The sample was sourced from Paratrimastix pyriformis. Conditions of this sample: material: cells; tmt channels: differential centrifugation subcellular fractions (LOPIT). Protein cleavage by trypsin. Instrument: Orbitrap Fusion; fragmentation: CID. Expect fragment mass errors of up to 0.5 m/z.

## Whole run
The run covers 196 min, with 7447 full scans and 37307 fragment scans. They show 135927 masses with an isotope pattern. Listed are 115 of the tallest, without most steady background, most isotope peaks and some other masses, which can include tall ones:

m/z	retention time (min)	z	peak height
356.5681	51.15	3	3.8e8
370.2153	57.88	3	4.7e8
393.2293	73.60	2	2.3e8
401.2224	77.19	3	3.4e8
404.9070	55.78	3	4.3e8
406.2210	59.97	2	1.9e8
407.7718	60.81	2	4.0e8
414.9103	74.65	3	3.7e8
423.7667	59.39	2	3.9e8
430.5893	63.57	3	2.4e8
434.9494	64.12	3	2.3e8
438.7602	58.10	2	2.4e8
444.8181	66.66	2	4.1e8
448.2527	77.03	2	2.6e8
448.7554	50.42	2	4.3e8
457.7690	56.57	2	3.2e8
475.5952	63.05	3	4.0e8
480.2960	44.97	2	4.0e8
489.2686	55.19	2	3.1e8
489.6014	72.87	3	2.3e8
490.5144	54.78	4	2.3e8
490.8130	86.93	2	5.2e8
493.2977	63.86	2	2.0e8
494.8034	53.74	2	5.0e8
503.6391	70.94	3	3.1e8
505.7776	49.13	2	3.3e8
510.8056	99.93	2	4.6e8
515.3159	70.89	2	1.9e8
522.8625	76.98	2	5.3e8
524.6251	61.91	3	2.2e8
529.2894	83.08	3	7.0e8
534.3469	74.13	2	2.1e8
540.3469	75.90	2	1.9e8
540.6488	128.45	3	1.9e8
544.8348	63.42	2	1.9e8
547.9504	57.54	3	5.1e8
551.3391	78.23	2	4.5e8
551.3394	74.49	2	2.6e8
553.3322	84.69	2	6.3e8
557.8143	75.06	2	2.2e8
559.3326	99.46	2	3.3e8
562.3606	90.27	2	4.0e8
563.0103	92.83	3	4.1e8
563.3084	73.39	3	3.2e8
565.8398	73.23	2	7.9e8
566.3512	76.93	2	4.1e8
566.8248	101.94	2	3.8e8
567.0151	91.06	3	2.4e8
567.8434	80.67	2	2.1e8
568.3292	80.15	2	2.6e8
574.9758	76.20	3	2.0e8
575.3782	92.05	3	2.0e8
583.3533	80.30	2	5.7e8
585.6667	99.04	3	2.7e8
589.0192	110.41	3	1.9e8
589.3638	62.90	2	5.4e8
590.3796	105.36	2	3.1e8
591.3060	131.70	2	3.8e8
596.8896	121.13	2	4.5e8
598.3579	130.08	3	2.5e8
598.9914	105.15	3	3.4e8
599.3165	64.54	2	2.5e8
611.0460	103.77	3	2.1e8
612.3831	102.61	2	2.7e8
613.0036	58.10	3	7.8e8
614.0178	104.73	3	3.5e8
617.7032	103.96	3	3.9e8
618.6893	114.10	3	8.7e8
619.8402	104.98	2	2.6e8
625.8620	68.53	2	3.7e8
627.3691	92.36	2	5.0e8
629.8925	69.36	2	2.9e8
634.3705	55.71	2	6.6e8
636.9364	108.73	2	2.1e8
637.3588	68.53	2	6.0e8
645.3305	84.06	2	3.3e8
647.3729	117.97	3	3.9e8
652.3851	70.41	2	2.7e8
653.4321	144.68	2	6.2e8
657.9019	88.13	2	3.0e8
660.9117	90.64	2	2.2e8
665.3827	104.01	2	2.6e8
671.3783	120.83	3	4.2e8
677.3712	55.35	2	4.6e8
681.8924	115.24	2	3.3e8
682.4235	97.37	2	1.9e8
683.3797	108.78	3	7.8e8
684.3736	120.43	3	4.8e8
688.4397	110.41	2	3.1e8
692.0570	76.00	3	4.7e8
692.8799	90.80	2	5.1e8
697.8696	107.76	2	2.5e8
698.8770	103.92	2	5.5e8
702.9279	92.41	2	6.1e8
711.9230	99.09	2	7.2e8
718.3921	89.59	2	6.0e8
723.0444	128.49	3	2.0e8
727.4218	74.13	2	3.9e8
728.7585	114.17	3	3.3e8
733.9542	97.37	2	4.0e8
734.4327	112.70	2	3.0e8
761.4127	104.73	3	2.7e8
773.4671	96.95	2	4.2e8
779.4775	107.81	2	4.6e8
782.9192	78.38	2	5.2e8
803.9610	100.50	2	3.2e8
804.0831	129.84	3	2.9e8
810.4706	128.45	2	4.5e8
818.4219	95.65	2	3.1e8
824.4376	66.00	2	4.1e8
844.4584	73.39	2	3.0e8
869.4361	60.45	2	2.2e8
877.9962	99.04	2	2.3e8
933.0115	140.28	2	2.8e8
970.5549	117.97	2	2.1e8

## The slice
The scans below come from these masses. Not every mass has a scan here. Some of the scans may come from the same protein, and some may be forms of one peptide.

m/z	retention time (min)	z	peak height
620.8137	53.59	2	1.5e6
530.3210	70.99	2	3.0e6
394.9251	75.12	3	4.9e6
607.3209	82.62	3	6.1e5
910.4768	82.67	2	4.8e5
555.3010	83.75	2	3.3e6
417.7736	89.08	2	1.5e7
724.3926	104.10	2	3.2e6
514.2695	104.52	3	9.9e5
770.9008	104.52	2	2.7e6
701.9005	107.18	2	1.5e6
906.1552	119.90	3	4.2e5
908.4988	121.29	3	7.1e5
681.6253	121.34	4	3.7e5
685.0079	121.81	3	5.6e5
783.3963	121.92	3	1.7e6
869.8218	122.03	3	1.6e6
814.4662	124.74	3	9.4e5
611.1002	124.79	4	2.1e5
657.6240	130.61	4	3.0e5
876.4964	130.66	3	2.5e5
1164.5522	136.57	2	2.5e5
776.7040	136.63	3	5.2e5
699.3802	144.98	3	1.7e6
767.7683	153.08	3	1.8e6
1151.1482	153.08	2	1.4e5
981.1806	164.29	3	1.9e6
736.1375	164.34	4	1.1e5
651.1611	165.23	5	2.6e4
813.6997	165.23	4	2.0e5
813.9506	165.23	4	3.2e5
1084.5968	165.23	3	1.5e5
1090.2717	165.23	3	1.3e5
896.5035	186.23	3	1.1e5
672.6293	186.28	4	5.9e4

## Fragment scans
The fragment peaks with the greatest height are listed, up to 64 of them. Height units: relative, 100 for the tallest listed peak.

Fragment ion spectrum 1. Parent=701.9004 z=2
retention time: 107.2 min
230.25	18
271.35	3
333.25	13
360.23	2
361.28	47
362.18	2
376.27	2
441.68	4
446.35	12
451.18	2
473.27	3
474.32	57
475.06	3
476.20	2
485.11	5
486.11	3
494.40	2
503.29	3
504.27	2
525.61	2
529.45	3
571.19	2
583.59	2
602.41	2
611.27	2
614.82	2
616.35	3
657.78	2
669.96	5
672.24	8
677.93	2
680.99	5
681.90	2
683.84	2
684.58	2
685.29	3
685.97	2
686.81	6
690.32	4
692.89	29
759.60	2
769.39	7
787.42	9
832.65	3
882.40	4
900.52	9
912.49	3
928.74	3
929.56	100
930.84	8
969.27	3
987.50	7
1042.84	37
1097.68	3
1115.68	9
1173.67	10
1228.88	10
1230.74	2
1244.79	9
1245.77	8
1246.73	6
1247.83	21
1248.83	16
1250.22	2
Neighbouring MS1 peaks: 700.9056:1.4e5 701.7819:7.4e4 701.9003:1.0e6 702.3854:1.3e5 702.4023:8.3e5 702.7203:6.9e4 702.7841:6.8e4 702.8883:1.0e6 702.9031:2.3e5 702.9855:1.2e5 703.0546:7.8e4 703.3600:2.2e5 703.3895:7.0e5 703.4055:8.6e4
Possible sequences:
1) [TMT6plex]-MLPESLSQLR: near certain, 99%
From: Lupus brain antigen (PAPYR_5021, A0ABQ8UKL9)
Interpreted peaks:
* 929.56 = y8
* 474.32 = b2
* 361.28 = b1
* 1042.84 = y9
* 692.89 = p-H2O 2+
* 333.25 = a1
* 446.35 = a2
* 1228.88 = b9
* 1115.68 = b8
* 900.52 = b6
* 787.42 = b5
* 769.39 = b5-H2O
* 987.50 = b7
* 503.29 = y4
* 912.49 = y8-NH3
* 1097.68 = b8-H2O
* 616.35 = y5
* 362.18 = b1 isotope

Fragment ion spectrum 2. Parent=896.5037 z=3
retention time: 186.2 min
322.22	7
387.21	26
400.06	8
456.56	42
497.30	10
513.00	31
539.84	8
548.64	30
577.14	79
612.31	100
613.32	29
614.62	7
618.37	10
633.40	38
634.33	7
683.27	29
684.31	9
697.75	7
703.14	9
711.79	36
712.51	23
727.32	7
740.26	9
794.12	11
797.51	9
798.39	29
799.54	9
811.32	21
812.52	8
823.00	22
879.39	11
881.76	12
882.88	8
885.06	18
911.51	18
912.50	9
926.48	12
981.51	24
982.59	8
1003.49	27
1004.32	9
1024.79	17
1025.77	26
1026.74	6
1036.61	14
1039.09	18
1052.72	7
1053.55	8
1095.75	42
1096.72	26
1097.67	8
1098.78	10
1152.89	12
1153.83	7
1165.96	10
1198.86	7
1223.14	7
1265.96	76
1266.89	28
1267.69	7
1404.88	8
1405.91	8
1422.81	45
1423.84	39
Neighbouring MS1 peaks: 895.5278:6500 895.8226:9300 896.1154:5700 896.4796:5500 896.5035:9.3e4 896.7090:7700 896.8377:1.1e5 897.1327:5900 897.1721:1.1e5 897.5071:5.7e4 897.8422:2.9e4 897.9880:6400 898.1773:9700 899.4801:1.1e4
Possible sequences:
1) [TMT6plex]-IDVVAALLAGLPQTAVNEAPQPDR: near certain, 99%
From: Rab family GTPase (PAPYR_277, A0ABQ8UVA4)
Interpreted peaks:
* 612.31 = y5
* 577.14 = b10 2+
* 1265.96 = b11
* 1422.81 = y13
* 456.56 = b7 2+
* 1095.75 = b9
* 1423.84 = y13 isotope
* 633.40 = b11 2+
* 711.79 = y13 2+
* 513.00 = b8 2+ or y9 2+
* 798.39 = b6
* 683.27 = y6
* 613.32 = y5 isotope
* 1266.89 = b11 isotope
* 1003.49 = b18 2+
* 1025.77 = y9
* 387.21 = y3
* 981.51 = y19 2+
* 823.00 = b15-H2O 2+
* 911.51 = b7
* 1039.09 = b19 2+
* 1024.79 = b8
* 881.76 = b16 2+
* 926.48 = y8
* 1152.89 = b10
* 497.30 = y4-H2O
* 912.50 = b7 isotope
* 799.54 = b6 isotope
* 684.31 = y6 isotope
* 1153.83 = b10 isotope
* 727.32 = b5
* 1026.74 = y9 isotope

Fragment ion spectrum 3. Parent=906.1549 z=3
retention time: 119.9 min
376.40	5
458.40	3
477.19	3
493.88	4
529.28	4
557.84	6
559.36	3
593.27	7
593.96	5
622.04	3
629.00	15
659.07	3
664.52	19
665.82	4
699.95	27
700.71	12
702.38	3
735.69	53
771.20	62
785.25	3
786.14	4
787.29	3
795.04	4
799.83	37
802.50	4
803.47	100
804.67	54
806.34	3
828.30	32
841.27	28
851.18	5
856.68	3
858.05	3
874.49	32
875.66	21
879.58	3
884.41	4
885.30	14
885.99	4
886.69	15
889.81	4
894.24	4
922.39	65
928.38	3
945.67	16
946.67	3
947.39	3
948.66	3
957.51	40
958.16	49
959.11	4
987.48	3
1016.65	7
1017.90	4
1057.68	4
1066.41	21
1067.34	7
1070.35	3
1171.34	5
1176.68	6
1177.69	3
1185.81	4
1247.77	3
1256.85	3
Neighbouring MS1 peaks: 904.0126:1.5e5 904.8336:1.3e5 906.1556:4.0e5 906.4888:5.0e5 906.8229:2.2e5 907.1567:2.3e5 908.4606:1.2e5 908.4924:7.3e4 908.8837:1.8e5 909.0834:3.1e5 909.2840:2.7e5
Possible sequences:
1) [TMT6plex]-AASTAAAAAAAGAAAAAAC[Carbamidomethyl]AAAPASATK[TMT6plex]: very likely, 90%
From: Lupus brain antigen (PAPYR_5021, A0ABQ8UKL9)
Interpreted peaks:
* 803.47 = y6
* 922.39 = b21 2+
* 771.20 = b18 2+
* 804.67 = y6 isotope
* 735.69 = b17 2+
* 957.51 = b22 2+
* 874.49 = y7
* 699.95 = b16 2+
* 875.66 = y7 isotope
* 664.52 = b15 2+
* 945.67 = y8
* 886.69 = b20 2+
* 629.00 = b14 2+
* 1016.65 = y9
* 1176.68 = y10
* 376.40 = y1
* 1185.81 = b13
* 1057.68 = b11
* 1247.77 = y11
* 1256.85 = b14
* 1177.69 = y10 isotope
* 946.67 = y8 isotope
* 702.38 = b6

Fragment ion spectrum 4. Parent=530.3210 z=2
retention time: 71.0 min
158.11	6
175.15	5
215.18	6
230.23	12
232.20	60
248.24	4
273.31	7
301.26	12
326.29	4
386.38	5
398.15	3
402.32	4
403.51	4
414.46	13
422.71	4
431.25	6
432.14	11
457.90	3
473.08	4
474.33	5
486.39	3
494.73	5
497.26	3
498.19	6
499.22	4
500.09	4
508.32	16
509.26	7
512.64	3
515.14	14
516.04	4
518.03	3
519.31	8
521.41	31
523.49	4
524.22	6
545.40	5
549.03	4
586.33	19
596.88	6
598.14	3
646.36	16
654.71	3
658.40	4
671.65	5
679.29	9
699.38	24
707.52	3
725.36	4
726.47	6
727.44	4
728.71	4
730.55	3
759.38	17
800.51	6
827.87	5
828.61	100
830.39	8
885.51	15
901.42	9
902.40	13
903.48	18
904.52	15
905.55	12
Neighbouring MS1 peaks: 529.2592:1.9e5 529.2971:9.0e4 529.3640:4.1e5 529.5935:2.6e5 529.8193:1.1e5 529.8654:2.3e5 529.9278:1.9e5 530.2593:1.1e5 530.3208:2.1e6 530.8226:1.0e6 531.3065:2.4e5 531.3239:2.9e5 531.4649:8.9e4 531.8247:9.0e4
Possible sequences:
1) [TMT6plex]-AITALEGR: near certain, 99%
From: Poly-U-binding factor 60kDa (PAPYR_2449, A0ABQ8UUH5)
Interpreted peaks:
* 828.61 = b6
* 232.20 = y2
* 521.41 = p-H2O 2+
* 699.38 = b5
* 586.33 = b4
* 759.38 = y7
* 646.36 = y6
* 885.51 = b7
* 515.14 = b3
* 414.46 = b2
* 301.26 = b1
* 215.18 = y2-NH3
* 158.11 = y1-NH3
* 175.15 = y1
* 545.40 = y5
* 386.38 = a2
* 474.33 = y4
* 516.04 = b3 isotope
* 497.26 = b3-H2O

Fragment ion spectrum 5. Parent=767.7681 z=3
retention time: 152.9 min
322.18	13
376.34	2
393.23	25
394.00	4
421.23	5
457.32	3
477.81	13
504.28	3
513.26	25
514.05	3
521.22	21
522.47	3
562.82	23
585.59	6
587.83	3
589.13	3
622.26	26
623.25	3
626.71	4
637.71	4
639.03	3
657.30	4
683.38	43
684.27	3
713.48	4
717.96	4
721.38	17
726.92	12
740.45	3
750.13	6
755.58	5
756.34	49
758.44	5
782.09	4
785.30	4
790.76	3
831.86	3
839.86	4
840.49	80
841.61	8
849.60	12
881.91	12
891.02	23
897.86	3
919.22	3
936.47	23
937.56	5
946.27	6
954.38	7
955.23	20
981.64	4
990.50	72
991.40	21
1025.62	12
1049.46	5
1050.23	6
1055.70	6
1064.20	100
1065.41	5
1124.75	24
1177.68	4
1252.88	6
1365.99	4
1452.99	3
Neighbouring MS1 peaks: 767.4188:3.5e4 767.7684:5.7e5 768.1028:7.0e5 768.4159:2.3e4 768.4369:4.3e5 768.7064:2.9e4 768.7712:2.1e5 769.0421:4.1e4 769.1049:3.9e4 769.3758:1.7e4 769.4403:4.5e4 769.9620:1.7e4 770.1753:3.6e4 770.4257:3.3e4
Possible sequences:
1) [TMT6plex]-NLQQQLAVQLSQVTQAFR: near certain, 99%
From: Syntaxin 16 (PAPYR_8240, A0ABQ8UCJ2)
Interpreted peaks:
* 1064.20 = b17 2+
* 840.49 = b13 2+
* 990.50 = b16 2+
* 683.38 = b10 2+
* 622.26 = y5
* 393.23 = y3
* 513.26 = b7 2+
* 1124.75 = b8
* 936.47 = y8
* 562.82 = b8 2+
* 891.02 = b14 2+
* 521.22 = y4
* 955.23 = b15 2+
* 721.38 = y6
* 477.81 = b6 2+
* 322.18 = y2
* 726.92 = b11 2+
* 881.91 = b14-H2O 2+
* 849.60 = y7
* 1025.62 = b7
* 1252.88 = b9
* 1049.46 = y9
* 713.48 = b4
* 717.96 = b11-H2O 2+
* 1177.68 = y10
* 782.09 = b12-H2O 2+
* 1365.99 = b10
* 981.64 = b16-H2O 2+
* 639.03 = y11 2+
* 457.32 = b2
* 504.28 = y4-NH3
* 623.25 = y5 isotope
* 1452.99 = b11

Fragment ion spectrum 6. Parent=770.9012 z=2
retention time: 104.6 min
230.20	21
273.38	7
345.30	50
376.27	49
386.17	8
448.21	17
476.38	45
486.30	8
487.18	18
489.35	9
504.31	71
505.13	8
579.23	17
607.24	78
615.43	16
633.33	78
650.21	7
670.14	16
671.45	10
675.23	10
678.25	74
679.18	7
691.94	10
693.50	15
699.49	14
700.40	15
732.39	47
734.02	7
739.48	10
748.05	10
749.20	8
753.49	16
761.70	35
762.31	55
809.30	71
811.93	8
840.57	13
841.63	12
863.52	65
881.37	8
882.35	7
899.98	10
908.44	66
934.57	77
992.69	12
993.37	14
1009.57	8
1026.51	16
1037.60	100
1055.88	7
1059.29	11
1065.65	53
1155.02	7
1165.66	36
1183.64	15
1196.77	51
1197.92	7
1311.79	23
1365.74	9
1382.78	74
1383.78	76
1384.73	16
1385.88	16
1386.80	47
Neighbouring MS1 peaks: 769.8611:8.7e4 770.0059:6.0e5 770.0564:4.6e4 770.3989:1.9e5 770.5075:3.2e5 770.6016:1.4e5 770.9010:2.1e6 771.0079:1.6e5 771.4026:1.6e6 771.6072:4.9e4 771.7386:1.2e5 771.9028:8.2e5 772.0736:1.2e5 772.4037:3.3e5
Possible sequences:
1) [TMT6plex]-DMMAMVEQK[TMT6plex]: near certain, 99%
From: Syntaxin 16 (PAPYR_8240, A0ABQ8UCJ2)
Interpreted peaks:
* 1037.60 = b7
* 633.33 = y3
* 607.24 = b3
* 934.57 = y6
* 678.25 = b4
* 809.30 = b5
* 504.31 = y2
* 908.44 = b6
* 863.52 = y5
* 762.31 = p-H2O 2+
* 1065.65 = y7
* 1196.77 = y8
* 345.30 = b1
* 376.27 = y1
* 732.39 = y4
* 476.38 = b2
* 1165.66 = b8
* 579.23 = a3
* 448.21 = a2
* 615.43 = y3-H2O
* 486.30 = y2-H2O
* 1009.57 = a7
* 505.13 = y2 isotope
* 679.18 = b4 isotope
* 650.21 = a4
* 1197.92 = y8 isotope

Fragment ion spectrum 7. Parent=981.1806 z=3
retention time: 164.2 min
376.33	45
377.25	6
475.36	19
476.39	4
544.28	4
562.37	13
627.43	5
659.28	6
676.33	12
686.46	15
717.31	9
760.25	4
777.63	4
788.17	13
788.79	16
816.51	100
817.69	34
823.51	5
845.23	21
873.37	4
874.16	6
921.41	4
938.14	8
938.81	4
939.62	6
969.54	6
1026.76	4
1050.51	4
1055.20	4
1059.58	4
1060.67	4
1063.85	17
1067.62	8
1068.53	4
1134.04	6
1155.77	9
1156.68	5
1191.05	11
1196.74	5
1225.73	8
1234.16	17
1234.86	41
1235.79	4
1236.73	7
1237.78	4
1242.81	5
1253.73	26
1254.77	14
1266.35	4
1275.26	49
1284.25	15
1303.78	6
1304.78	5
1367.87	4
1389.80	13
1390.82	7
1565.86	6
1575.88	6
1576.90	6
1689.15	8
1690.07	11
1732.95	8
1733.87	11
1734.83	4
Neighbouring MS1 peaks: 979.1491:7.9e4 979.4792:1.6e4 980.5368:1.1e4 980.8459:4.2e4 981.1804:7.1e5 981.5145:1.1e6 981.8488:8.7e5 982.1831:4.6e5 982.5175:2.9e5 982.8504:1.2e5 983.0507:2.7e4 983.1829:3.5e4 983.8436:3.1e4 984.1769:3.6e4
Possible sequences:
1) [TMT6plex]-ISESAVPLESFWLGEEDFNSVK[TMT6plex]: near certain, 99%
From: Uncharacterized protein (PAPYR_8241, A0ABQ8UB27)
Interpreted peaks:
* 816.51 = b6
* 376.33 = y1
* 817.69 = b6 isotope
* 1253.73 = y9
* 845.23 = b13 2+
* 475.36 = y2
* 1234.16 = b20 2+
* 1063.85 = y16 2+
* 788.79 = b12 2+
* 686.46 = b11-H2O 2+
* 1254.77 = y9 isotope
* 1389.80 = b11
* 562.37 = y3
* 676.33 = y4
* 1191.05 = b19 2+
* 1690.07 = b13 isotope
* 717.31 = b5
* 1155.77 = b9
* 1067.62 = y7
* 1689.15 = b13
* 938.14 = b15 2+
* 1236.73 = y9-NH3
* 1390.82 = b11 isotope
* 377.25 = y1 isotope
* 1576.90 = b12 isotope
* 1575.88 = b12
* 627.43 = y9 2+
* 1242.81 = b10
* 823.51 = y5
* 1156.68 = b9 isotope
* 1196.74 = y8
* 1068.53 = y7 isotope
* 1026.76 = b8
* 476.39 = y2 isotope
* 1237.78 = y9-NH3 isotope

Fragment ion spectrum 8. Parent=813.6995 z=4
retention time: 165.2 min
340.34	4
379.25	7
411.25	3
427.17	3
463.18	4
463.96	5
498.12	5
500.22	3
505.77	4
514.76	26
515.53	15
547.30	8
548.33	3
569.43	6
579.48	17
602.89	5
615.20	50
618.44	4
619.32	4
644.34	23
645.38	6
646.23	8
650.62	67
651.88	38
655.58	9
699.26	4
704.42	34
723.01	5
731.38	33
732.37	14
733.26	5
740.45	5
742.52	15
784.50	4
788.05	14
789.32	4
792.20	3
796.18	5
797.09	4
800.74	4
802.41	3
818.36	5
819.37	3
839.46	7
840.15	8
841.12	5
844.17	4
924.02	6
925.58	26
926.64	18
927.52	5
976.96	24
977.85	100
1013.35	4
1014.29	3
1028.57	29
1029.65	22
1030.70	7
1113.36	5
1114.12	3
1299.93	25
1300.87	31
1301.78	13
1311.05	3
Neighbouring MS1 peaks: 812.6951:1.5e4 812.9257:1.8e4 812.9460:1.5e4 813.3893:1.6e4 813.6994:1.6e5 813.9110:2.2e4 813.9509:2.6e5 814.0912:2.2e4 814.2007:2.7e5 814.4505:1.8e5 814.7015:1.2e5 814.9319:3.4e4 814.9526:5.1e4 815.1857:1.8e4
Possible sequences:
1) [TMT6plex]-SMAVISPLEAAPPALPAPPAIPSLSPSPMGR: very likely, 90%
From: Cation Diffusion Facilitator (PAPYR_6479, A0ABQ8UFA7)
Interpreted peaks:
* 650.62 = b11 2+
* 731.38 = y7
* 1028.57 = y10
* 514.76 = y10 2+ or b8 2+
* 976.96 = y20 2+
* 644.34 = y6
* 1029.65 = y10 isotope
* 579.48 = b9 2+
* 788.05 = y16 2+
* 732.37 = y7 isotope
* 655.58 = y13 2+
* 547.30 = y5
* 839.46 = b15 2+
* 645.38 = y6 isotope
* 818.36 = b6
* 618.44 = b4
* 548.33 = y5 isotope
* 819.37 = b6 isotope

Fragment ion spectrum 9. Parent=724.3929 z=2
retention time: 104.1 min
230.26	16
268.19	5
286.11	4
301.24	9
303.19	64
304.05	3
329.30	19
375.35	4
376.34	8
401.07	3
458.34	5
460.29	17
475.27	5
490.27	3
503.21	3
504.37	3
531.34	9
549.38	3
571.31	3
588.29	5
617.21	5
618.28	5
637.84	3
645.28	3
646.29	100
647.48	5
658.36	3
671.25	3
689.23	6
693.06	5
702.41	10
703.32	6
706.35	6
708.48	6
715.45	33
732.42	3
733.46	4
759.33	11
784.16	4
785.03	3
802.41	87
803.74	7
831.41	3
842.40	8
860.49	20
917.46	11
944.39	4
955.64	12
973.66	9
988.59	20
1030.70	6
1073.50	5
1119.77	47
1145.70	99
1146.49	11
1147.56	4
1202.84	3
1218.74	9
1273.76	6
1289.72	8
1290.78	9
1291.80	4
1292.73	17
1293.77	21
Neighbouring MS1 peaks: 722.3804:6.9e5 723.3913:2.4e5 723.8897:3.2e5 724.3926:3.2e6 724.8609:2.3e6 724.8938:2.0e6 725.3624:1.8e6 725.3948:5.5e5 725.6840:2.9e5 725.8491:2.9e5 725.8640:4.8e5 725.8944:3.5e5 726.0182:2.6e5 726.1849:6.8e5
Possible sequences:
1) [TMT6plex]-VMADLTLGDGAR: near certain, 99%
From: Lupus brain antigen (PAPYR_5021, A0ABQ8UKL9)
Interpreted peaks:
* 646.29 = b4
* 1145.70 = b9
* 802.41 = y8
* 303.19 = y3
* 1119.77 = y11
* 715.45 = p-H2O 2+
* 988.59 = y10
* 860.49 = b6
* 329.30 = b1
* 460.29 = b2
* 955.64 = b7-H2O
* 917.46 = y9
* 759.33 = b5
* 973.66 = b7
* 301.24 = a1
* 531.34 = b3
* 842.40 = b6-H2O
* 1030.70 = b8
* 1273.76 = b11
* 618.28 = a4
* 475.27 = y5
* 588.29 = y6
* 647.48 = b4 isotope
* 571.31 = y6-NH3

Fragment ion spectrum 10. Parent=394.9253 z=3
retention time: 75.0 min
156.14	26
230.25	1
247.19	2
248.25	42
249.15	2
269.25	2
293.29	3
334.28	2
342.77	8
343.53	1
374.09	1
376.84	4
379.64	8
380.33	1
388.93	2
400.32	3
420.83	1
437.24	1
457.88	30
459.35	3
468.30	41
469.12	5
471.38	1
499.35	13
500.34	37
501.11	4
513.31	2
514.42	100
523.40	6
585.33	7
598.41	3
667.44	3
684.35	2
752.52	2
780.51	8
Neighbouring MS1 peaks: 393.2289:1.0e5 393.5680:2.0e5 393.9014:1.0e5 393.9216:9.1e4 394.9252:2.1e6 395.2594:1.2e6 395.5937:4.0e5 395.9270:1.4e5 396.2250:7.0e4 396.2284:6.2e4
Possible sequences: no reliable match

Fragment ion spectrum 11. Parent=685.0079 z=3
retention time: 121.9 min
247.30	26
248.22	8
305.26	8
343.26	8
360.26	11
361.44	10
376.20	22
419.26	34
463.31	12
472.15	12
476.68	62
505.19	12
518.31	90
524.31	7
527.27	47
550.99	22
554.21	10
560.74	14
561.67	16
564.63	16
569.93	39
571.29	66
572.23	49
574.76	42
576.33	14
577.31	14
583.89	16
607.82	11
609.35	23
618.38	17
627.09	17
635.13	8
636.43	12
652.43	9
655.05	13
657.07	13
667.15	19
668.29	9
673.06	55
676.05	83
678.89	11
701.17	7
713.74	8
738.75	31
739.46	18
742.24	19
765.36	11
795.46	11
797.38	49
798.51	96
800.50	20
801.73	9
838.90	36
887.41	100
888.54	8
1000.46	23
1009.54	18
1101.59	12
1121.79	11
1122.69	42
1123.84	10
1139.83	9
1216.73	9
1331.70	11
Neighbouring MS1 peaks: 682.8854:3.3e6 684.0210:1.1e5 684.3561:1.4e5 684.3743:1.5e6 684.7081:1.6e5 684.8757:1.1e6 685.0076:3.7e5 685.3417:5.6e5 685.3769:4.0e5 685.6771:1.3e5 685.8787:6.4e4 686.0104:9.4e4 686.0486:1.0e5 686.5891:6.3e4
Possible sequences:
1) [TMT6plex]-LEHLDDTISDDFFTR: near certain, 99%
From: Lupus brain antigen (PAPYR_5021, A0ABQ8UKL9)
Interpreted peaks:
* 887.41 = y7
* 518.31 = b7-H2O 2+
* 676.05 = b10-H2O 2+
* 571.29 = y14 3+
* 476.68 = b6 2+
* 527.27 = b7 2+
* 574.76 = b8-H2O 2+
* 419.26 = b5 2+
* 609.35 = b3
* 1000.46 = y8
* 800.50 = y6
* 742.24 = b11 2+
* 618.38 = b9-H2O 2+
* 583.89 = b8 2+
* 1101.59 = y9
* 472.15 = b2
* 1331.70 = y11
* 888.54 = y7 isotope
* 343.26 = b1
* 305.26 = b3 2+

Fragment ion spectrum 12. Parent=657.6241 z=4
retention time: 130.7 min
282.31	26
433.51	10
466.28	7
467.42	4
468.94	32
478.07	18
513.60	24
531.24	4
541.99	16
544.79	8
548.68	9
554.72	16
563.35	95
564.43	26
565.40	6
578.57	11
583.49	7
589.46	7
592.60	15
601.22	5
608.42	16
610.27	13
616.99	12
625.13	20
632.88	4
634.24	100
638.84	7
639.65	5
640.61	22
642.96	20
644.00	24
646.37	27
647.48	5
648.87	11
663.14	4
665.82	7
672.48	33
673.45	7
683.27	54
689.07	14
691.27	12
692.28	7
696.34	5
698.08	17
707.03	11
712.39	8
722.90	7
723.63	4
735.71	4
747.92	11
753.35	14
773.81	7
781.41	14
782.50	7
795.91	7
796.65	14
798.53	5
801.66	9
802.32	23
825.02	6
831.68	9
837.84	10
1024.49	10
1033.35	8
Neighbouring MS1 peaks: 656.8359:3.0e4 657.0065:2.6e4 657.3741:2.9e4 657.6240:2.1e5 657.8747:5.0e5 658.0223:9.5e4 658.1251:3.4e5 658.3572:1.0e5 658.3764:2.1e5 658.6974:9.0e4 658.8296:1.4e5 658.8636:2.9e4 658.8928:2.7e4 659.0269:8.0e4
Possible sequences:
1) [TMT6plex]-LAILAATAAGTTGAPVAADAGAPPPPR: near certain, 99%
From: Lupus brain antigen (PAPYR_5021, A0ABQ8UKL9)
Interpreted peaks:
* 634.24 = y6
* 563.35 = y5
* 672.48 = y15 2+
* 564.43 = y5 isotope
* 282.31 = y5 2+
* 644.00 = y14 2+
* 802.32 = y18 2+
* 640.61 = b4
* 698.08 = b14-H2O 2+
* 608.42 = y13 2+
* 691.27 = y7
* 707.03 = b14 2+
* 837.84 = y19 2+
* 831.68 = b17-H2O 2+
* 1033.35 = b22 2+
* 466.28 = y4
* 722.90 = y16 2+
* 692.28 = y7 isotope

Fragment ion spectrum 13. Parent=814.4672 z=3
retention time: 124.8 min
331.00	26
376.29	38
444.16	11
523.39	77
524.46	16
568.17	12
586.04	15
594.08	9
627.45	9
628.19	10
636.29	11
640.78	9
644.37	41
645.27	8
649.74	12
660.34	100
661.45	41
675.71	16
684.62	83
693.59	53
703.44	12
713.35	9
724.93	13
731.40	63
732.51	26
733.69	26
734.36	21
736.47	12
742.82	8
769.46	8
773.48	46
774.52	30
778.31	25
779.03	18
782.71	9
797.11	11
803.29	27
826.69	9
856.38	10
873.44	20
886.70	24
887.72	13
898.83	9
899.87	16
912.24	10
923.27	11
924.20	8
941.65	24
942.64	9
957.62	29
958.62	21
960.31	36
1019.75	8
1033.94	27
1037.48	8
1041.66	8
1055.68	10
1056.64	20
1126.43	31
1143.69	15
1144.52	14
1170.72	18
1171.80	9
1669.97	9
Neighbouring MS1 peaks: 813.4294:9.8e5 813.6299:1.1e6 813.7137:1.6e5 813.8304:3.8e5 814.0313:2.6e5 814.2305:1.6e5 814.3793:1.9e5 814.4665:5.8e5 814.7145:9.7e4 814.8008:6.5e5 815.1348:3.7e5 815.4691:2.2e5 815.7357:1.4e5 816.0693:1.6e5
Possible sequences:
1) [TMT6plex]-TLAESPLNDQSVALLHFK[TMT6plex]: near certain, 99%
From: UPF0160 protein C27H6.8 (PAPYR_5828, A0ABQ8UJ46)
Interpreted peaks:
* 660.34 = y3
* 684.62 = b11-H2O 2+
* 523.39 = y2
* 731.40 = b5
* 693.59 = b11 2+
* 773.48 = y4
* 661.45 = y3 isotope
* 644.37 = b4
* 376.29 = y1
* 960.31 = b16 2+
* 774.52 = y4 isotope
* 957.62 = y6
* 1033.94 = b17 2+
* 732.51 = b5 isotope
* 778.31 = b13 2+
* 886.70 = y5
* 941.65 = b7
* 958.62 = y6 isotope
* 1056.64 = y7
* 1170.72 = b9
* 899.87 = y14 2+
* 524.46 = y2 isotope
* 586.04 = b9 2+
* 1143.69 = y8
* 887.72 = y5 isotope
* 703.44 = a5
* 649.74 = b10 2+
* 444.16 = b2 or y5 2+
* 636.29 = y9 2+
* 1055.68 = b8
* 856.38 = y13 2+
* 942.64 = b7 isotope
* 713.35 = b5-H2O
* 1171.80 = b9 isotope
* 645.27 = b4 isotope
* 769.46 = b13-H2O 2+
* 742.82 = b12 2+

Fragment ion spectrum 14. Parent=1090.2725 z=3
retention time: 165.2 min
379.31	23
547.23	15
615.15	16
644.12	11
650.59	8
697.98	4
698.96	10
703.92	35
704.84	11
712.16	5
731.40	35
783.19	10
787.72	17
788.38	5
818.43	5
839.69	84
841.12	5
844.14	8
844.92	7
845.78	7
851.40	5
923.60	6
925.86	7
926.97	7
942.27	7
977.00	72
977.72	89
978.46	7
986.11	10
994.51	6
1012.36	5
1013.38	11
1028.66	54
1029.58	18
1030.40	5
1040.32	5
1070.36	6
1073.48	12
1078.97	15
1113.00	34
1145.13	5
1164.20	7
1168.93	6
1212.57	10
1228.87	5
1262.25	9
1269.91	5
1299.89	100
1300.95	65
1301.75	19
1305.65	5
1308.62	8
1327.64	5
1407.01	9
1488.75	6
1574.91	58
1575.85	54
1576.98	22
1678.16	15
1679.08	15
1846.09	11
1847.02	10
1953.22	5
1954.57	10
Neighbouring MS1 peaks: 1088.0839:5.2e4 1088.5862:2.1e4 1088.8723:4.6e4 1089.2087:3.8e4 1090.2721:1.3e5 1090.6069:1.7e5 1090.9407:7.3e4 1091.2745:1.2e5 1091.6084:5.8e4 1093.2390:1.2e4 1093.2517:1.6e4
Possible sequences:
1) [TMT6plex]-SM[Oxidation]AVISPLEAAPPALPAPPAIPSLSPSPMGR with an M+1 precursor: long shot, 35%
From: Cation Diffusion Facilitator (PAPYR_6479, A0ABQ8UFA7), if the peptide is right
Interpreted peaks:
* 977.00 = y20 2+
* 1574.91 = y16
* 1575.85 = y16 isotope
* 1028.66 = y10 or b19 2+
* 731.40 = y7
* 703.92 = y14 2+
* 1113.00 = y23 2+
* 787.72 = y16 2+
* 547.23 = y5
* 644.12 = y6
* 1212.57 = y12 or b23 2+
* 1407.01 = y14
* 1953.22 = y20

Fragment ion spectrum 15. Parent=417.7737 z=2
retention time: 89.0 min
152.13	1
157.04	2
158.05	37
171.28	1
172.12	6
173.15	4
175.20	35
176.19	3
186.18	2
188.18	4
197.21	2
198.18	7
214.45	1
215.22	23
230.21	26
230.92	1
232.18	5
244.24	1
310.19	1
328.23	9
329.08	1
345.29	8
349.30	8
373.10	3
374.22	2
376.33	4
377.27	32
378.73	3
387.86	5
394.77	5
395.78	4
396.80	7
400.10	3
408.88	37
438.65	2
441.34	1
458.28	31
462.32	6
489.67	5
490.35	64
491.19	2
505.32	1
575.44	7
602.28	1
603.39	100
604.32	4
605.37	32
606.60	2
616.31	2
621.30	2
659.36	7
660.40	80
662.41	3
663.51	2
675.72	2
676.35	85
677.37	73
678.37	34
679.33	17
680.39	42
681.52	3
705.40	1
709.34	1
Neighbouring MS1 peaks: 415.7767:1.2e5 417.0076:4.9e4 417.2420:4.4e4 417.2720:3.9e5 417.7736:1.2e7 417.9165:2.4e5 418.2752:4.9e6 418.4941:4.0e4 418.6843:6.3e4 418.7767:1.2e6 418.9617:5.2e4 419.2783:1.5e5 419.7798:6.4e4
Possible sequences: unassigned

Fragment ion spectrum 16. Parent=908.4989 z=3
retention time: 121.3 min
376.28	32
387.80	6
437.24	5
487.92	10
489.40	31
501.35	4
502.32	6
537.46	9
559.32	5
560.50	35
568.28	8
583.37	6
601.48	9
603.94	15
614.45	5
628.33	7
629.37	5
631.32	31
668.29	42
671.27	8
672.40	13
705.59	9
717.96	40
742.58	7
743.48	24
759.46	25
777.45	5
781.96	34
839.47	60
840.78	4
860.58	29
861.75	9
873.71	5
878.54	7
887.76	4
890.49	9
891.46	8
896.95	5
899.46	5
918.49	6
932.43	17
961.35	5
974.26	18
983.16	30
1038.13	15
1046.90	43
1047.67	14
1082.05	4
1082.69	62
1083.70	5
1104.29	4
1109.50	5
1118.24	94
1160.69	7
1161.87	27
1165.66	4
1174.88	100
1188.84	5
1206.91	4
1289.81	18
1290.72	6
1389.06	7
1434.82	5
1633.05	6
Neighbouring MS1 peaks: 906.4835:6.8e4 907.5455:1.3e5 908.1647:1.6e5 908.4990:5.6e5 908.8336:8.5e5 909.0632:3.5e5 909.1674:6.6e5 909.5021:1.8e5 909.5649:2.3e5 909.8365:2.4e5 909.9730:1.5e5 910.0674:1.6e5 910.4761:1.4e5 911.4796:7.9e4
Possible sequences:
1) [TMT6plex]-GAPIHSVTVDEVQDWTQAAIK[TMT6plex]: near certain, 99%
From: Lupus brain antigen (PAPYR_5021, A0ABQ8UKL9)
Interpreted peaks:
* 1174.88 = b20 2+
* 1118.24 = b19 2+
* 1082.69 = b18 2+
* 839.47 = b14 2+
* 1046.90 = y7 or b17 2+
* 668.29 = b11 2+
* 717.96 = b12 2+
* 560.50 = y3
* 781.96 = b13 2+
* 376.28 = y1
* 631.32 = y4
* 489.40 = y2
* 983.16 = b16 2+
* 860.58 = y6
* 1161.87 = y8
* 759.46 = y5 or y11 2+
* 1289.81 = y9
* 974.26 = b16-H2O 2+
* 932.43 = b15 2+
* 603.94 = b10 2+
* 1038.13 = b17-H2O 2+
* 487.92 = b8-H2O 2+
* 861.75 = y6 isotope
* 705.59 = b5
* 537.46 = b9-H2O 2+
* 568.28 = b4
* 742.58 = y5-NH3
* 1290.72 = y9 isotope
* 1633.05 = y12
* 614.45 = y4-NH3
* 1434.82 = b12
* 1165.66 = b20-H2O 2+
* 1206.91 = b10

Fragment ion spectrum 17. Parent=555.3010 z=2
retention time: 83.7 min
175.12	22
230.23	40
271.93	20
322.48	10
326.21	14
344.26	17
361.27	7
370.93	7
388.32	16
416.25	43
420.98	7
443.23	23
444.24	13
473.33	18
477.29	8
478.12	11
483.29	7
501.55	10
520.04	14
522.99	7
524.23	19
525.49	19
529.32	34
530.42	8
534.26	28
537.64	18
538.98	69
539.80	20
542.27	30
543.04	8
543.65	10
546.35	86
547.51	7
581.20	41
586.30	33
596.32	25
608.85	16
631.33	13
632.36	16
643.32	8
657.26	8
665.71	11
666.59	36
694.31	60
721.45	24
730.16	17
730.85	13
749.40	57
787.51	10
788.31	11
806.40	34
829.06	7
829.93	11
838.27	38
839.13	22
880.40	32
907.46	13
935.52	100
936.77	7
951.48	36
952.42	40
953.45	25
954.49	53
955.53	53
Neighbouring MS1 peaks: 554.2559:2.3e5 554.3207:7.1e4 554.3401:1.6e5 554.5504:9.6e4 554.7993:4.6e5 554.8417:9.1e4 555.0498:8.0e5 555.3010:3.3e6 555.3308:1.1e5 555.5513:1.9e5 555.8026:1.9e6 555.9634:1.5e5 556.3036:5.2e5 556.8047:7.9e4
Possible sequences:
1) [TMT6plex]-WLGYGER: very likely, 90%
From: Syntaxin 16 (PAPYR_8240, A0ABQ8UCJ2)
Interpreted peaks:
* 935.52 = b6
* 546.35 = p-H2O 2+
* 694.31 = y6
* 749.40 = b4
* 416.25 = b1
* 581.20 = y5
* 529.32 = b2
* 806.40 = b5
* 586.30 = b3
* 721.45 = a4
* 175.12 = y1
* 524.23 = y4
* 388.32 = a1
* 907.46 = a6
* 530.42 = b2 isotope
* 361.27 = y3

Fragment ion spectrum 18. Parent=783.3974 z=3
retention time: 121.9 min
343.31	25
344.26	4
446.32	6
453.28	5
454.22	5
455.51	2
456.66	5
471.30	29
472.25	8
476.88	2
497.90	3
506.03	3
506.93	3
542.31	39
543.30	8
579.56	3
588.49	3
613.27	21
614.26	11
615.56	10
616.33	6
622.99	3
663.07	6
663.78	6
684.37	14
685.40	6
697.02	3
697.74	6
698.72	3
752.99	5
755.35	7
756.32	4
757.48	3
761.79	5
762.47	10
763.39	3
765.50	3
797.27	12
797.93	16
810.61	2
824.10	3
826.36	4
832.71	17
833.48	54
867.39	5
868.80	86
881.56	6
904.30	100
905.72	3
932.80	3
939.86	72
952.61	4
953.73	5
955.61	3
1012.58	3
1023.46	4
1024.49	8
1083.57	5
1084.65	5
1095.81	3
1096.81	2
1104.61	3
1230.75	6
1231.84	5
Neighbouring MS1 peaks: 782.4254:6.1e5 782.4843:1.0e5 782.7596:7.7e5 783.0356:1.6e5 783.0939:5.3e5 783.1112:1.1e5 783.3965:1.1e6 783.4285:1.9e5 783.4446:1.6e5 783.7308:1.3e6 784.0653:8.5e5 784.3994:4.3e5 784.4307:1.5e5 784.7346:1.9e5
Possible sequences:
1) [TMT6plex]-TDPGPDSLAFYEAAAAAQPAR: near certain, 99%
From: Lupus brain antigen (PAPYR_5021, A0ABQ8UKL9)
Interpreted peaks:
* 904.30 = b16 2+
* 868.80 = b15 2+
* 939.86 = b17 2+
* 542.31 = y5
* 471.30 = y4
* 343.31 = y3
* 613.27 = y6
* 832.71 = b14 2+
* 684.37 = y7
* 797.27 = b13 2+
* 615.56 = b10 2+
* 472.25 = y4 isotope
* 755.35 = y8
* 1230.75 = b10
* 685.40 = y7 isotope
* 446.32 = b2
* 453.28 = y4-H2O
* 1231.84 = b10 isotope
* 1083.57 = b9
* 756.32 = y8 isotope
* 955.61 = y10
* 1012.58 = b8

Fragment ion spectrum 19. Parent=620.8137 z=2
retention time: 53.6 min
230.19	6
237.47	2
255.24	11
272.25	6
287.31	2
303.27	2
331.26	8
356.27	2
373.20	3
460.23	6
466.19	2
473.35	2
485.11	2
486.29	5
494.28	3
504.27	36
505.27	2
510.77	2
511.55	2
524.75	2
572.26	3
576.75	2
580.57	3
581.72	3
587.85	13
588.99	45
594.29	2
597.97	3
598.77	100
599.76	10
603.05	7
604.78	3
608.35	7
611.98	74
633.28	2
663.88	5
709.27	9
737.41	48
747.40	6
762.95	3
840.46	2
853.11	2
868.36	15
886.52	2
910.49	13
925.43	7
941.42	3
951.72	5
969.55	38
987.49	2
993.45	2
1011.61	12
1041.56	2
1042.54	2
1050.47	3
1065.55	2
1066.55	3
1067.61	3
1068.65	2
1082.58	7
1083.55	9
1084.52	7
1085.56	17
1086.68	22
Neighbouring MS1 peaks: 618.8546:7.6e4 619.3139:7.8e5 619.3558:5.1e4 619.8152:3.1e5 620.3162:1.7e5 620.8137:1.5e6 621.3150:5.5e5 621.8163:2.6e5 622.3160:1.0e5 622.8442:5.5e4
Possible sequences:
1) [TMT6plex]-TYNEMTPR: near certain, 99%
From: Lupus brain antigen (PAPYR_5021, A0ABQ8UKL9)
Interpreted peaks:
* 611.98 = p-H2O 2+
* 737.41 = b4
* 969.55 = b6
* 504.27 = y4
* 868.36 = b5
* 910.49 = y7
* 255.24 = y2-NH3
* 331.26 = b1
* 608.35 = b3
* 272.25 = y2
* 747.40 = y6
* 486.29 = y4-H2O
* 494.28 = b2
* 1066.55 = b7
* 373.20 = y3
* 303.27 = a1
* 633.28 = y5
* 840.46 = a5
* 505.27 = y4 isotope

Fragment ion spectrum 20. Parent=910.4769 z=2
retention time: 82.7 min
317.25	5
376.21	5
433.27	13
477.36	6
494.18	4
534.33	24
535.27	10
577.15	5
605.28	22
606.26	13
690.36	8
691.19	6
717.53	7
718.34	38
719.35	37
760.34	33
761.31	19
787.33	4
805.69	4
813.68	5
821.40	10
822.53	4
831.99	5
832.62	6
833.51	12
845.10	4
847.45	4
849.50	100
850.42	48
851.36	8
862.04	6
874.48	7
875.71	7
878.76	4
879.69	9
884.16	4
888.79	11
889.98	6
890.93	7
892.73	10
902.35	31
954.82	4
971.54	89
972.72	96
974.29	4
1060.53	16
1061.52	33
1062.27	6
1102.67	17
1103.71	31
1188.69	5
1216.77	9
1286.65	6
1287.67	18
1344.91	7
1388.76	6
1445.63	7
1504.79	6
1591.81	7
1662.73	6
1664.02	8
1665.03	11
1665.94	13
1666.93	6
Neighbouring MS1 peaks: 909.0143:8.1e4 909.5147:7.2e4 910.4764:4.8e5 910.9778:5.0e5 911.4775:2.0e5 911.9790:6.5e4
Possible sequences:
1) [TMT6plex]-SC[Carbamidomethyl]QLMPNPETGK[TMT6plex]: near certain, 99%
From: Poly-U-binding factor 60kDa (PAPYR_2449, A0ABQ8UUH5)
Interpreted peaks:
* 849.50 = b5
* 971.54 = y7
* 850.42 = b5 isotope
* 718.34 = b4
* 760.34 = y5
* 902.35 = p-NH3 2+
* 534.33 = y3
* 605.28 = b3
* 761.31 = y5 isotope
* 1102.67 = y8
* 1060.53 = b7
* 433.27 = y2
* 535.27 = y3 isotope
* 821.40 = a5
* 690.36 = a4
* 874.48 = y6
* 1286.65 = b9
* 376.21 = y1
* 577.15 = a3
* 317.25 = b1

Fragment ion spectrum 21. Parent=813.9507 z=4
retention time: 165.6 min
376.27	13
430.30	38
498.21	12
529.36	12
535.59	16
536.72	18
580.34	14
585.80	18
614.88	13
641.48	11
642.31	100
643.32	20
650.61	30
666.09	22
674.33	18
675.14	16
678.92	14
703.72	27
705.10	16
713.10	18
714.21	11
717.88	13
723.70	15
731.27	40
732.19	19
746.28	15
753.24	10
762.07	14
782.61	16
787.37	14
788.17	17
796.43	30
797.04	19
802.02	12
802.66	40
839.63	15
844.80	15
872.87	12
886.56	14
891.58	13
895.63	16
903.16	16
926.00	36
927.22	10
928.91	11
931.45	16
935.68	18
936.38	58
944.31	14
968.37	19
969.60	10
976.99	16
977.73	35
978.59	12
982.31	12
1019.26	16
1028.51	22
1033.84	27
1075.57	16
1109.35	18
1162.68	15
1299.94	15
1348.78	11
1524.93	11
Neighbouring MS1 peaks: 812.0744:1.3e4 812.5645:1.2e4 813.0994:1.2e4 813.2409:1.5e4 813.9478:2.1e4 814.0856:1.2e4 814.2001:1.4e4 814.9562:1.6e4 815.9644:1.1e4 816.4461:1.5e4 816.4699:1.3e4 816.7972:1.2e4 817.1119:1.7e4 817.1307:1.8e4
Possible sequences:
1) [TMT6plex]-SMAVISPLEAAPPALPAPPAIPSLSPSPMGR with an M+1 precursor: very likely, 85%
From: Cation Diffusion Facilitator (PAPYR_6479, A0ABQ8UFA7)
Interpreted peaks:
* 731.27 = y7 or b5
* 430.30 = b2-H2O
* 1028.51 = y10 or b8
* 788.17 = y16 2+
* 976.99 = y20 2+
* 931.45 = y9
* 839.63 = b15 2+
* 928.91 = y19 2+

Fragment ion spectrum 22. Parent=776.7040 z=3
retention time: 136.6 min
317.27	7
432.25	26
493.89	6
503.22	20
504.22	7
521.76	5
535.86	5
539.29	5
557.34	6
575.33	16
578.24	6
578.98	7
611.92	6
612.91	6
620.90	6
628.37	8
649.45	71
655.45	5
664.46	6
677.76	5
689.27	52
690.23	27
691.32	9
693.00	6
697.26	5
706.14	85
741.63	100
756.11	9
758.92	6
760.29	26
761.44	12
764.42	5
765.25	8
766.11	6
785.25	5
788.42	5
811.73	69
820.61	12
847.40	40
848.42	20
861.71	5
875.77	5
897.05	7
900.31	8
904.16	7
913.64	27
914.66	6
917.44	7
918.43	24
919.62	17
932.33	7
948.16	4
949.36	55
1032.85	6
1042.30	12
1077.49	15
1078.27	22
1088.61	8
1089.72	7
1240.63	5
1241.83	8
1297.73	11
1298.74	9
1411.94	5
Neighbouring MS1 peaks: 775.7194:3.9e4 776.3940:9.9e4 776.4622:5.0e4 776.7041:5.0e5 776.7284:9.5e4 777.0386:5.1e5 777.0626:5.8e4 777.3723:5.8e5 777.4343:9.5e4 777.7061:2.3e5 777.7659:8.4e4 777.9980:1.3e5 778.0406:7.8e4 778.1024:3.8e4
Possible sequences:
1) [TMT6plex]-VDLAC[Carbamidomethyl]EC[Carbamidomethyl]YGLASAWADAAR: near certain, 99%
From: Lupus brain antigen (PAPYR_5021, A0ABQ8UKL9)
Interpreted peaks:
* 741.63 = b11 2+
* 706.14 = b10 2+ or y13 2+
* 649.45 = b9 2+
* 811.73 = b13-H2O 2+
* 949.36 = b15 2+
* 689.27 = y6
* 847.40 = y8
* 913.64 = b14 2+
* 690.23 = y6 isotope
* 432.25 = y4
* 760.29 = y7
* 918.43 = y9
* 503.22 = y5
* 848.42 = y8 isotope
* 919.62 = y9 isotope
* 1077.49 = b7
* 820.61 = b13 2+
* 761.44 = y7 isotope
* 1042.30 = b17 2+
* 1088.61 = y11
* 628.37 = b4
* 504.22 = y5 isotope
* 317.27 = y3
* 917.44 = b6
* 1089.72 = y11 isotope
* 557.34 = b3
* 788.42 = b5
* 535.86 = y11-H2O 2+
* 1240.63 = b8

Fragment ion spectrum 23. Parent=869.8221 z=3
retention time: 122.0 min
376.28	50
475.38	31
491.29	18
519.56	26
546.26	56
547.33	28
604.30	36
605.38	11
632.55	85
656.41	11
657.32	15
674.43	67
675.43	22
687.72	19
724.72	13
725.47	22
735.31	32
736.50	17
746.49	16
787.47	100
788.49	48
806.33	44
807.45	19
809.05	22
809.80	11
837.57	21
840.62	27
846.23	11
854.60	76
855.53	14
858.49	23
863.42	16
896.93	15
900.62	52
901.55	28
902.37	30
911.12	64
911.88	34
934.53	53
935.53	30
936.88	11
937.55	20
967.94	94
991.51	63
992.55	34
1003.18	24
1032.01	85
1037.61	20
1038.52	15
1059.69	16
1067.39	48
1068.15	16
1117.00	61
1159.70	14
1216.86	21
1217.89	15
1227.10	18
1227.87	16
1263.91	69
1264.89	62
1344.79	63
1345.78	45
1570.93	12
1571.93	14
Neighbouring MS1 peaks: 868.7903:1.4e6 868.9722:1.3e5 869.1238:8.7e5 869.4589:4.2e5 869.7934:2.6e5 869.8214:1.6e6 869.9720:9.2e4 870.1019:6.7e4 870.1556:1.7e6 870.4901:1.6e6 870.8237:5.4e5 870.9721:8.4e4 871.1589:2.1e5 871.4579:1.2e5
Possible sequences:
1) [TMT6plex]-NFLMAGAGPAGQPEHLLQAVK[TMT6plex]: near certain, 99%
From: Lupus brain antigen (PAPYR_5021, A0ABQ8UKL9)
Interpreted peaks:
* 787.47 = y5
* 967.94 = b17 2+
* 1032.01 = b18 2+
* 632.55 = y9 2+
* 854.60 = b15 2+
* 1263.91 = y9
* 674.43 = y4
* 911.12 = b16 2+
* 991.51 = b8
* 1344.79 = b12
* 1264.89 = y9 isotope
* 1117.00 = b20 2+
* 546.26 = y3
* 934.53 = b7
* 900.62 = y6
* 376.28 = y1
* 1067.39 = b19 2+
* 788.49 = y5 isotope
* 1345.78 = b12 isotope
* 806.33 = b5
* 604.30 = b3
* 992.55 = b8 isotope
* 735.31 = b4
* 475.38 = y2
* 935.53 = b7 isotope
* 519.56 = y7 2+
* 675.43 = y4 isotope
* 809.05 = y13 2+
* 837.57 = y14 2+
* 1037.61 = y7
* 807.45 = b5 isotope
* 491.29 = b2
* 736.50 = b4 isotope
* 863.42 = b6
* 657.32 = y4-NH3
* 1038.52 = y7 isotope
* 1159.70 = b10
* 724.72 = y11 2+
* 936.88 = y17 2+
* 605.38 = b3 isotope
* 656.41 = y4-H2O

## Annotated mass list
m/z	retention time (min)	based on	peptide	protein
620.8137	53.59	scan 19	[TMT6plex]-TYNEMTPR	Lupus brain antigen (A0ABQ8UKL9)
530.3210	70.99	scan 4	[TMT6plex]-AITALEGR	Poly-U-binding factor 60kDa (A0ABQ8UUH5)
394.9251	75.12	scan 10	unassigned	-
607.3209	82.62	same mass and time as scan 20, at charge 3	[TMT6plex]-SC[Carbamidomethyl]QLMPNPETGK[TMT6plex]	Poly-U-binding factor 60kDa (A0ABQ8UUH5)
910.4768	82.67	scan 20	[TMT6plex]-SC[Carbamidomethyl]QLMPNPETGK[TMT6plex]	Poly-U-binding factor 60kDa (A0ABQ8UUH5)
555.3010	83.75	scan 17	[TMT6plex]-WLGYGER	Syntaxin 16 (A0ABQ8UCJ2)
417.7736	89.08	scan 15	unassigned	-
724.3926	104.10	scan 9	[TMT6plex]-VMADLTLGDGAR	Lupus brain antigen (A0ABQ8UKL9)
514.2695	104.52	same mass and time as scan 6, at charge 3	[TMT6plex]-DMMAMVEQK[TMT6plex]	Syntaxin 16 (A0ABQ8UCJ2)
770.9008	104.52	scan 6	[TMT6plex]-DMMAMVEQK[TMT6plex]	Syntaxin 16 (A0ABQ8UCJ2)
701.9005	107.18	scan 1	[TMT6plex]-MLPESLSQLR	Lupus brain antigen (A0ABQ8UKL9)
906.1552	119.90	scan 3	[TMT6plex]-AASTAAAAAAAGAAAAAAC[Carbamidomethyl]AAAPASATK[TMT6plex]	Lupus brain antigen (A0ABQ8UKL9)
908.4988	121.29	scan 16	[TMT6plex]-GAPIHSVTVDEVQDWTQAAIK[TMT6plex]	Lupus brain antigen (A0ABQ8UKL9)
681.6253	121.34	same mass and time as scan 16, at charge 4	[TMT6plex]-GAPIHSVTVDEVQDWTQAAIK[TMT6plex]	Lupus brain antigen (A0ABQ8UKL9)
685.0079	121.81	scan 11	[TMT6plex]-LEHLDDTISDDFFTR	Lupus brain antigen (A0ABQ8UKL9)
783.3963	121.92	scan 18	[TMT6plex]-TDPGPDSLAFYEAAAAAQPAR	Lupus brain antigen (A0ABQ8UKL9)
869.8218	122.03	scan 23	[TMT6plex]-NFLMAGAGPAGQPEHLLQAVK[TMT6plex]	Lupus brain antigen (A0ABQ8UKL9)
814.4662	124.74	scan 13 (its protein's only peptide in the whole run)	[TMT6plex]-TLAESPLNDQSVALLHFK[TMT6plex]	UPF0160 protein C27H6.8 (A0ABQ8UJ46) (rests on one peptide)
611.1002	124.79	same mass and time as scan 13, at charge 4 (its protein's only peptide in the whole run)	[TMT6plex]-TLAESPLNDQSVALLHFK[TMT6plex]	UPF0160 protein C27H6.8 (A0ABQ8UJ46) (rests on one peptide)
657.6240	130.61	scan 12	[TMT6plex]-LAILAATAAGTTGAPVAADAGAPPPPR	Lupus brain antigen (A0ABQ8UKL9)
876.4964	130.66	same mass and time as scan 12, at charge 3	[TMT6plex]-LAILAATAAGTTGAPVAADAGAPPPPR	Lupus brain antigen (A0ABQ8UKL9)
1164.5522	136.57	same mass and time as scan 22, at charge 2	[TMT6plex]-VDLAC[Carbamidomethyl]EC[Carbamidomethyl]YGLASAWADAAR	Lupus brain antigen (A0ABQ8UKL9)
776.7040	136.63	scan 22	[TMT6plex]-VDLAC[Carbamidomethyl]EC[Carbamidomethyl]YGLASAWADAAR	Lupus brain antigen (A0ABQ8UKL9)
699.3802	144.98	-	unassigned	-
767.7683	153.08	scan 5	[TMT6plex]-NLQQQLAVQLSQVTQAFR	Syntaxin 16 (A0ABQ8UCJ2)
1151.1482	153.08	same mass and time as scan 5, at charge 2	[TMT6plex]-NLQQQLAVQLSQVTQAFR	Syntaxin 16 (A0ABQ8UCJ2)
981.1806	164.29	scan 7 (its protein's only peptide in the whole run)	[TMT6plex]-ISESAVPLESFWLGEEDFNSVK[TMT6plex]	Uncharacterized protein (A0ABQ8UB27) (rests on one peptide)
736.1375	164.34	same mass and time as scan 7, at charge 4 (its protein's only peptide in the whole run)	[TMT6plex]-ISESAVPLESFWLGEEDFNSVK[TMT6plex]	Uncharacterized protein (A0ABQ8UB27) (rests on one peptide)
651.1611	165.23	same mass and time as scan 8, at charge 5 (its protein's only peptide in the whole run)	[TMT6plex]-SMAVISPLEAAPPALPAPPAIPSLSPSPMGR	Cation Diffusion Facilitator (A0ABQ8UFA7) (rests on one peptide)
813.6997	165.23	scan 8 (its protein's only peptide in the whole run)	[TMT6plex]-SMAVISPLEAAPPALPAPPAIPSLSPSPMGR	Cation Diffusion Facilitator (A0ABQ8UFA7) (rests on one peptide)
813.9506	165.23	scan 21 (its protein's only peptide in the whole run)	[TMT6plex]-SMAVISPLEAAPPALPAPPAIPSLSPSPMGR with an M+1 precursor	Cation Diffusion Facilitator (A0ABQ8UFA7) (rests on one peptide)
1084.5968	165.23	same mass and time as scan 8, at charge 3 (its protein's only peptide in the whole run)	[TMT6plex]-SMAVISPLEAAPPALPAPPAIPSLSPSPMGR	Cation Diffusion Facilitator (A0ABQ8UFA7) (rests on one peptide)
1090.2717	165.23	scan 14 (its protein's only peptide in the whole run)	[TMT6plex]-SM[Oxidation]AVISPLEAAPPALPAPPAIPSLSPSPMGR with an M+1 precursor (only a guess)	Cation Diffusion Facilitator (A0ABQ8UFA7), if the peptide is right (rests on one peptide)
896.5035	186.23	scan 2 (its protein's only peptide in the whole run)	[TMT6plex]-IDVVAALLAGLPQTAVNEAPQPDR	Rab family GTPase (A0ABQ8UVA4) (rests on one peptide)
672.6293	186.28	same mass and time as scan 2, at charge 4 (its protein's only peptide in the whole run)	[TMT6plex]-IDVVAALLAGLPQTAVNEAPQPDR	Rab family GTPase (A0ABQ8UVA4) (rests on one peptide)

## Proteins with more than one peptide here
- Scans 1, 3, 9, 11, 12, 16, 18, 19, 22 and 23: 10 peptides of Lupus brain antigen (PAPYR_5021, A0ABQ8UKL9). These scans cover residues 100-107, 166-180, 479-506, 691-717, 734-743, 1061-1081, 1622-1640, 1654-1674, 2694-2714 and 2771-2782 of its 2858 residues.
- Scans 4 and 20: 2 peptides of Poly-U-binding factor 60kDa (PAPYR_2449, A0ABQ8UUH5). These scans cover residues 217-228 and 528-535 of its 559 residues.
- Scans 5, 6 and 17: 3 peptides of Syntaxin 16 (PAPYR_8240, A0ABQ8UCJ2). These scans cover residues 88-94, 359-367 and 430-447 of its 611 residues.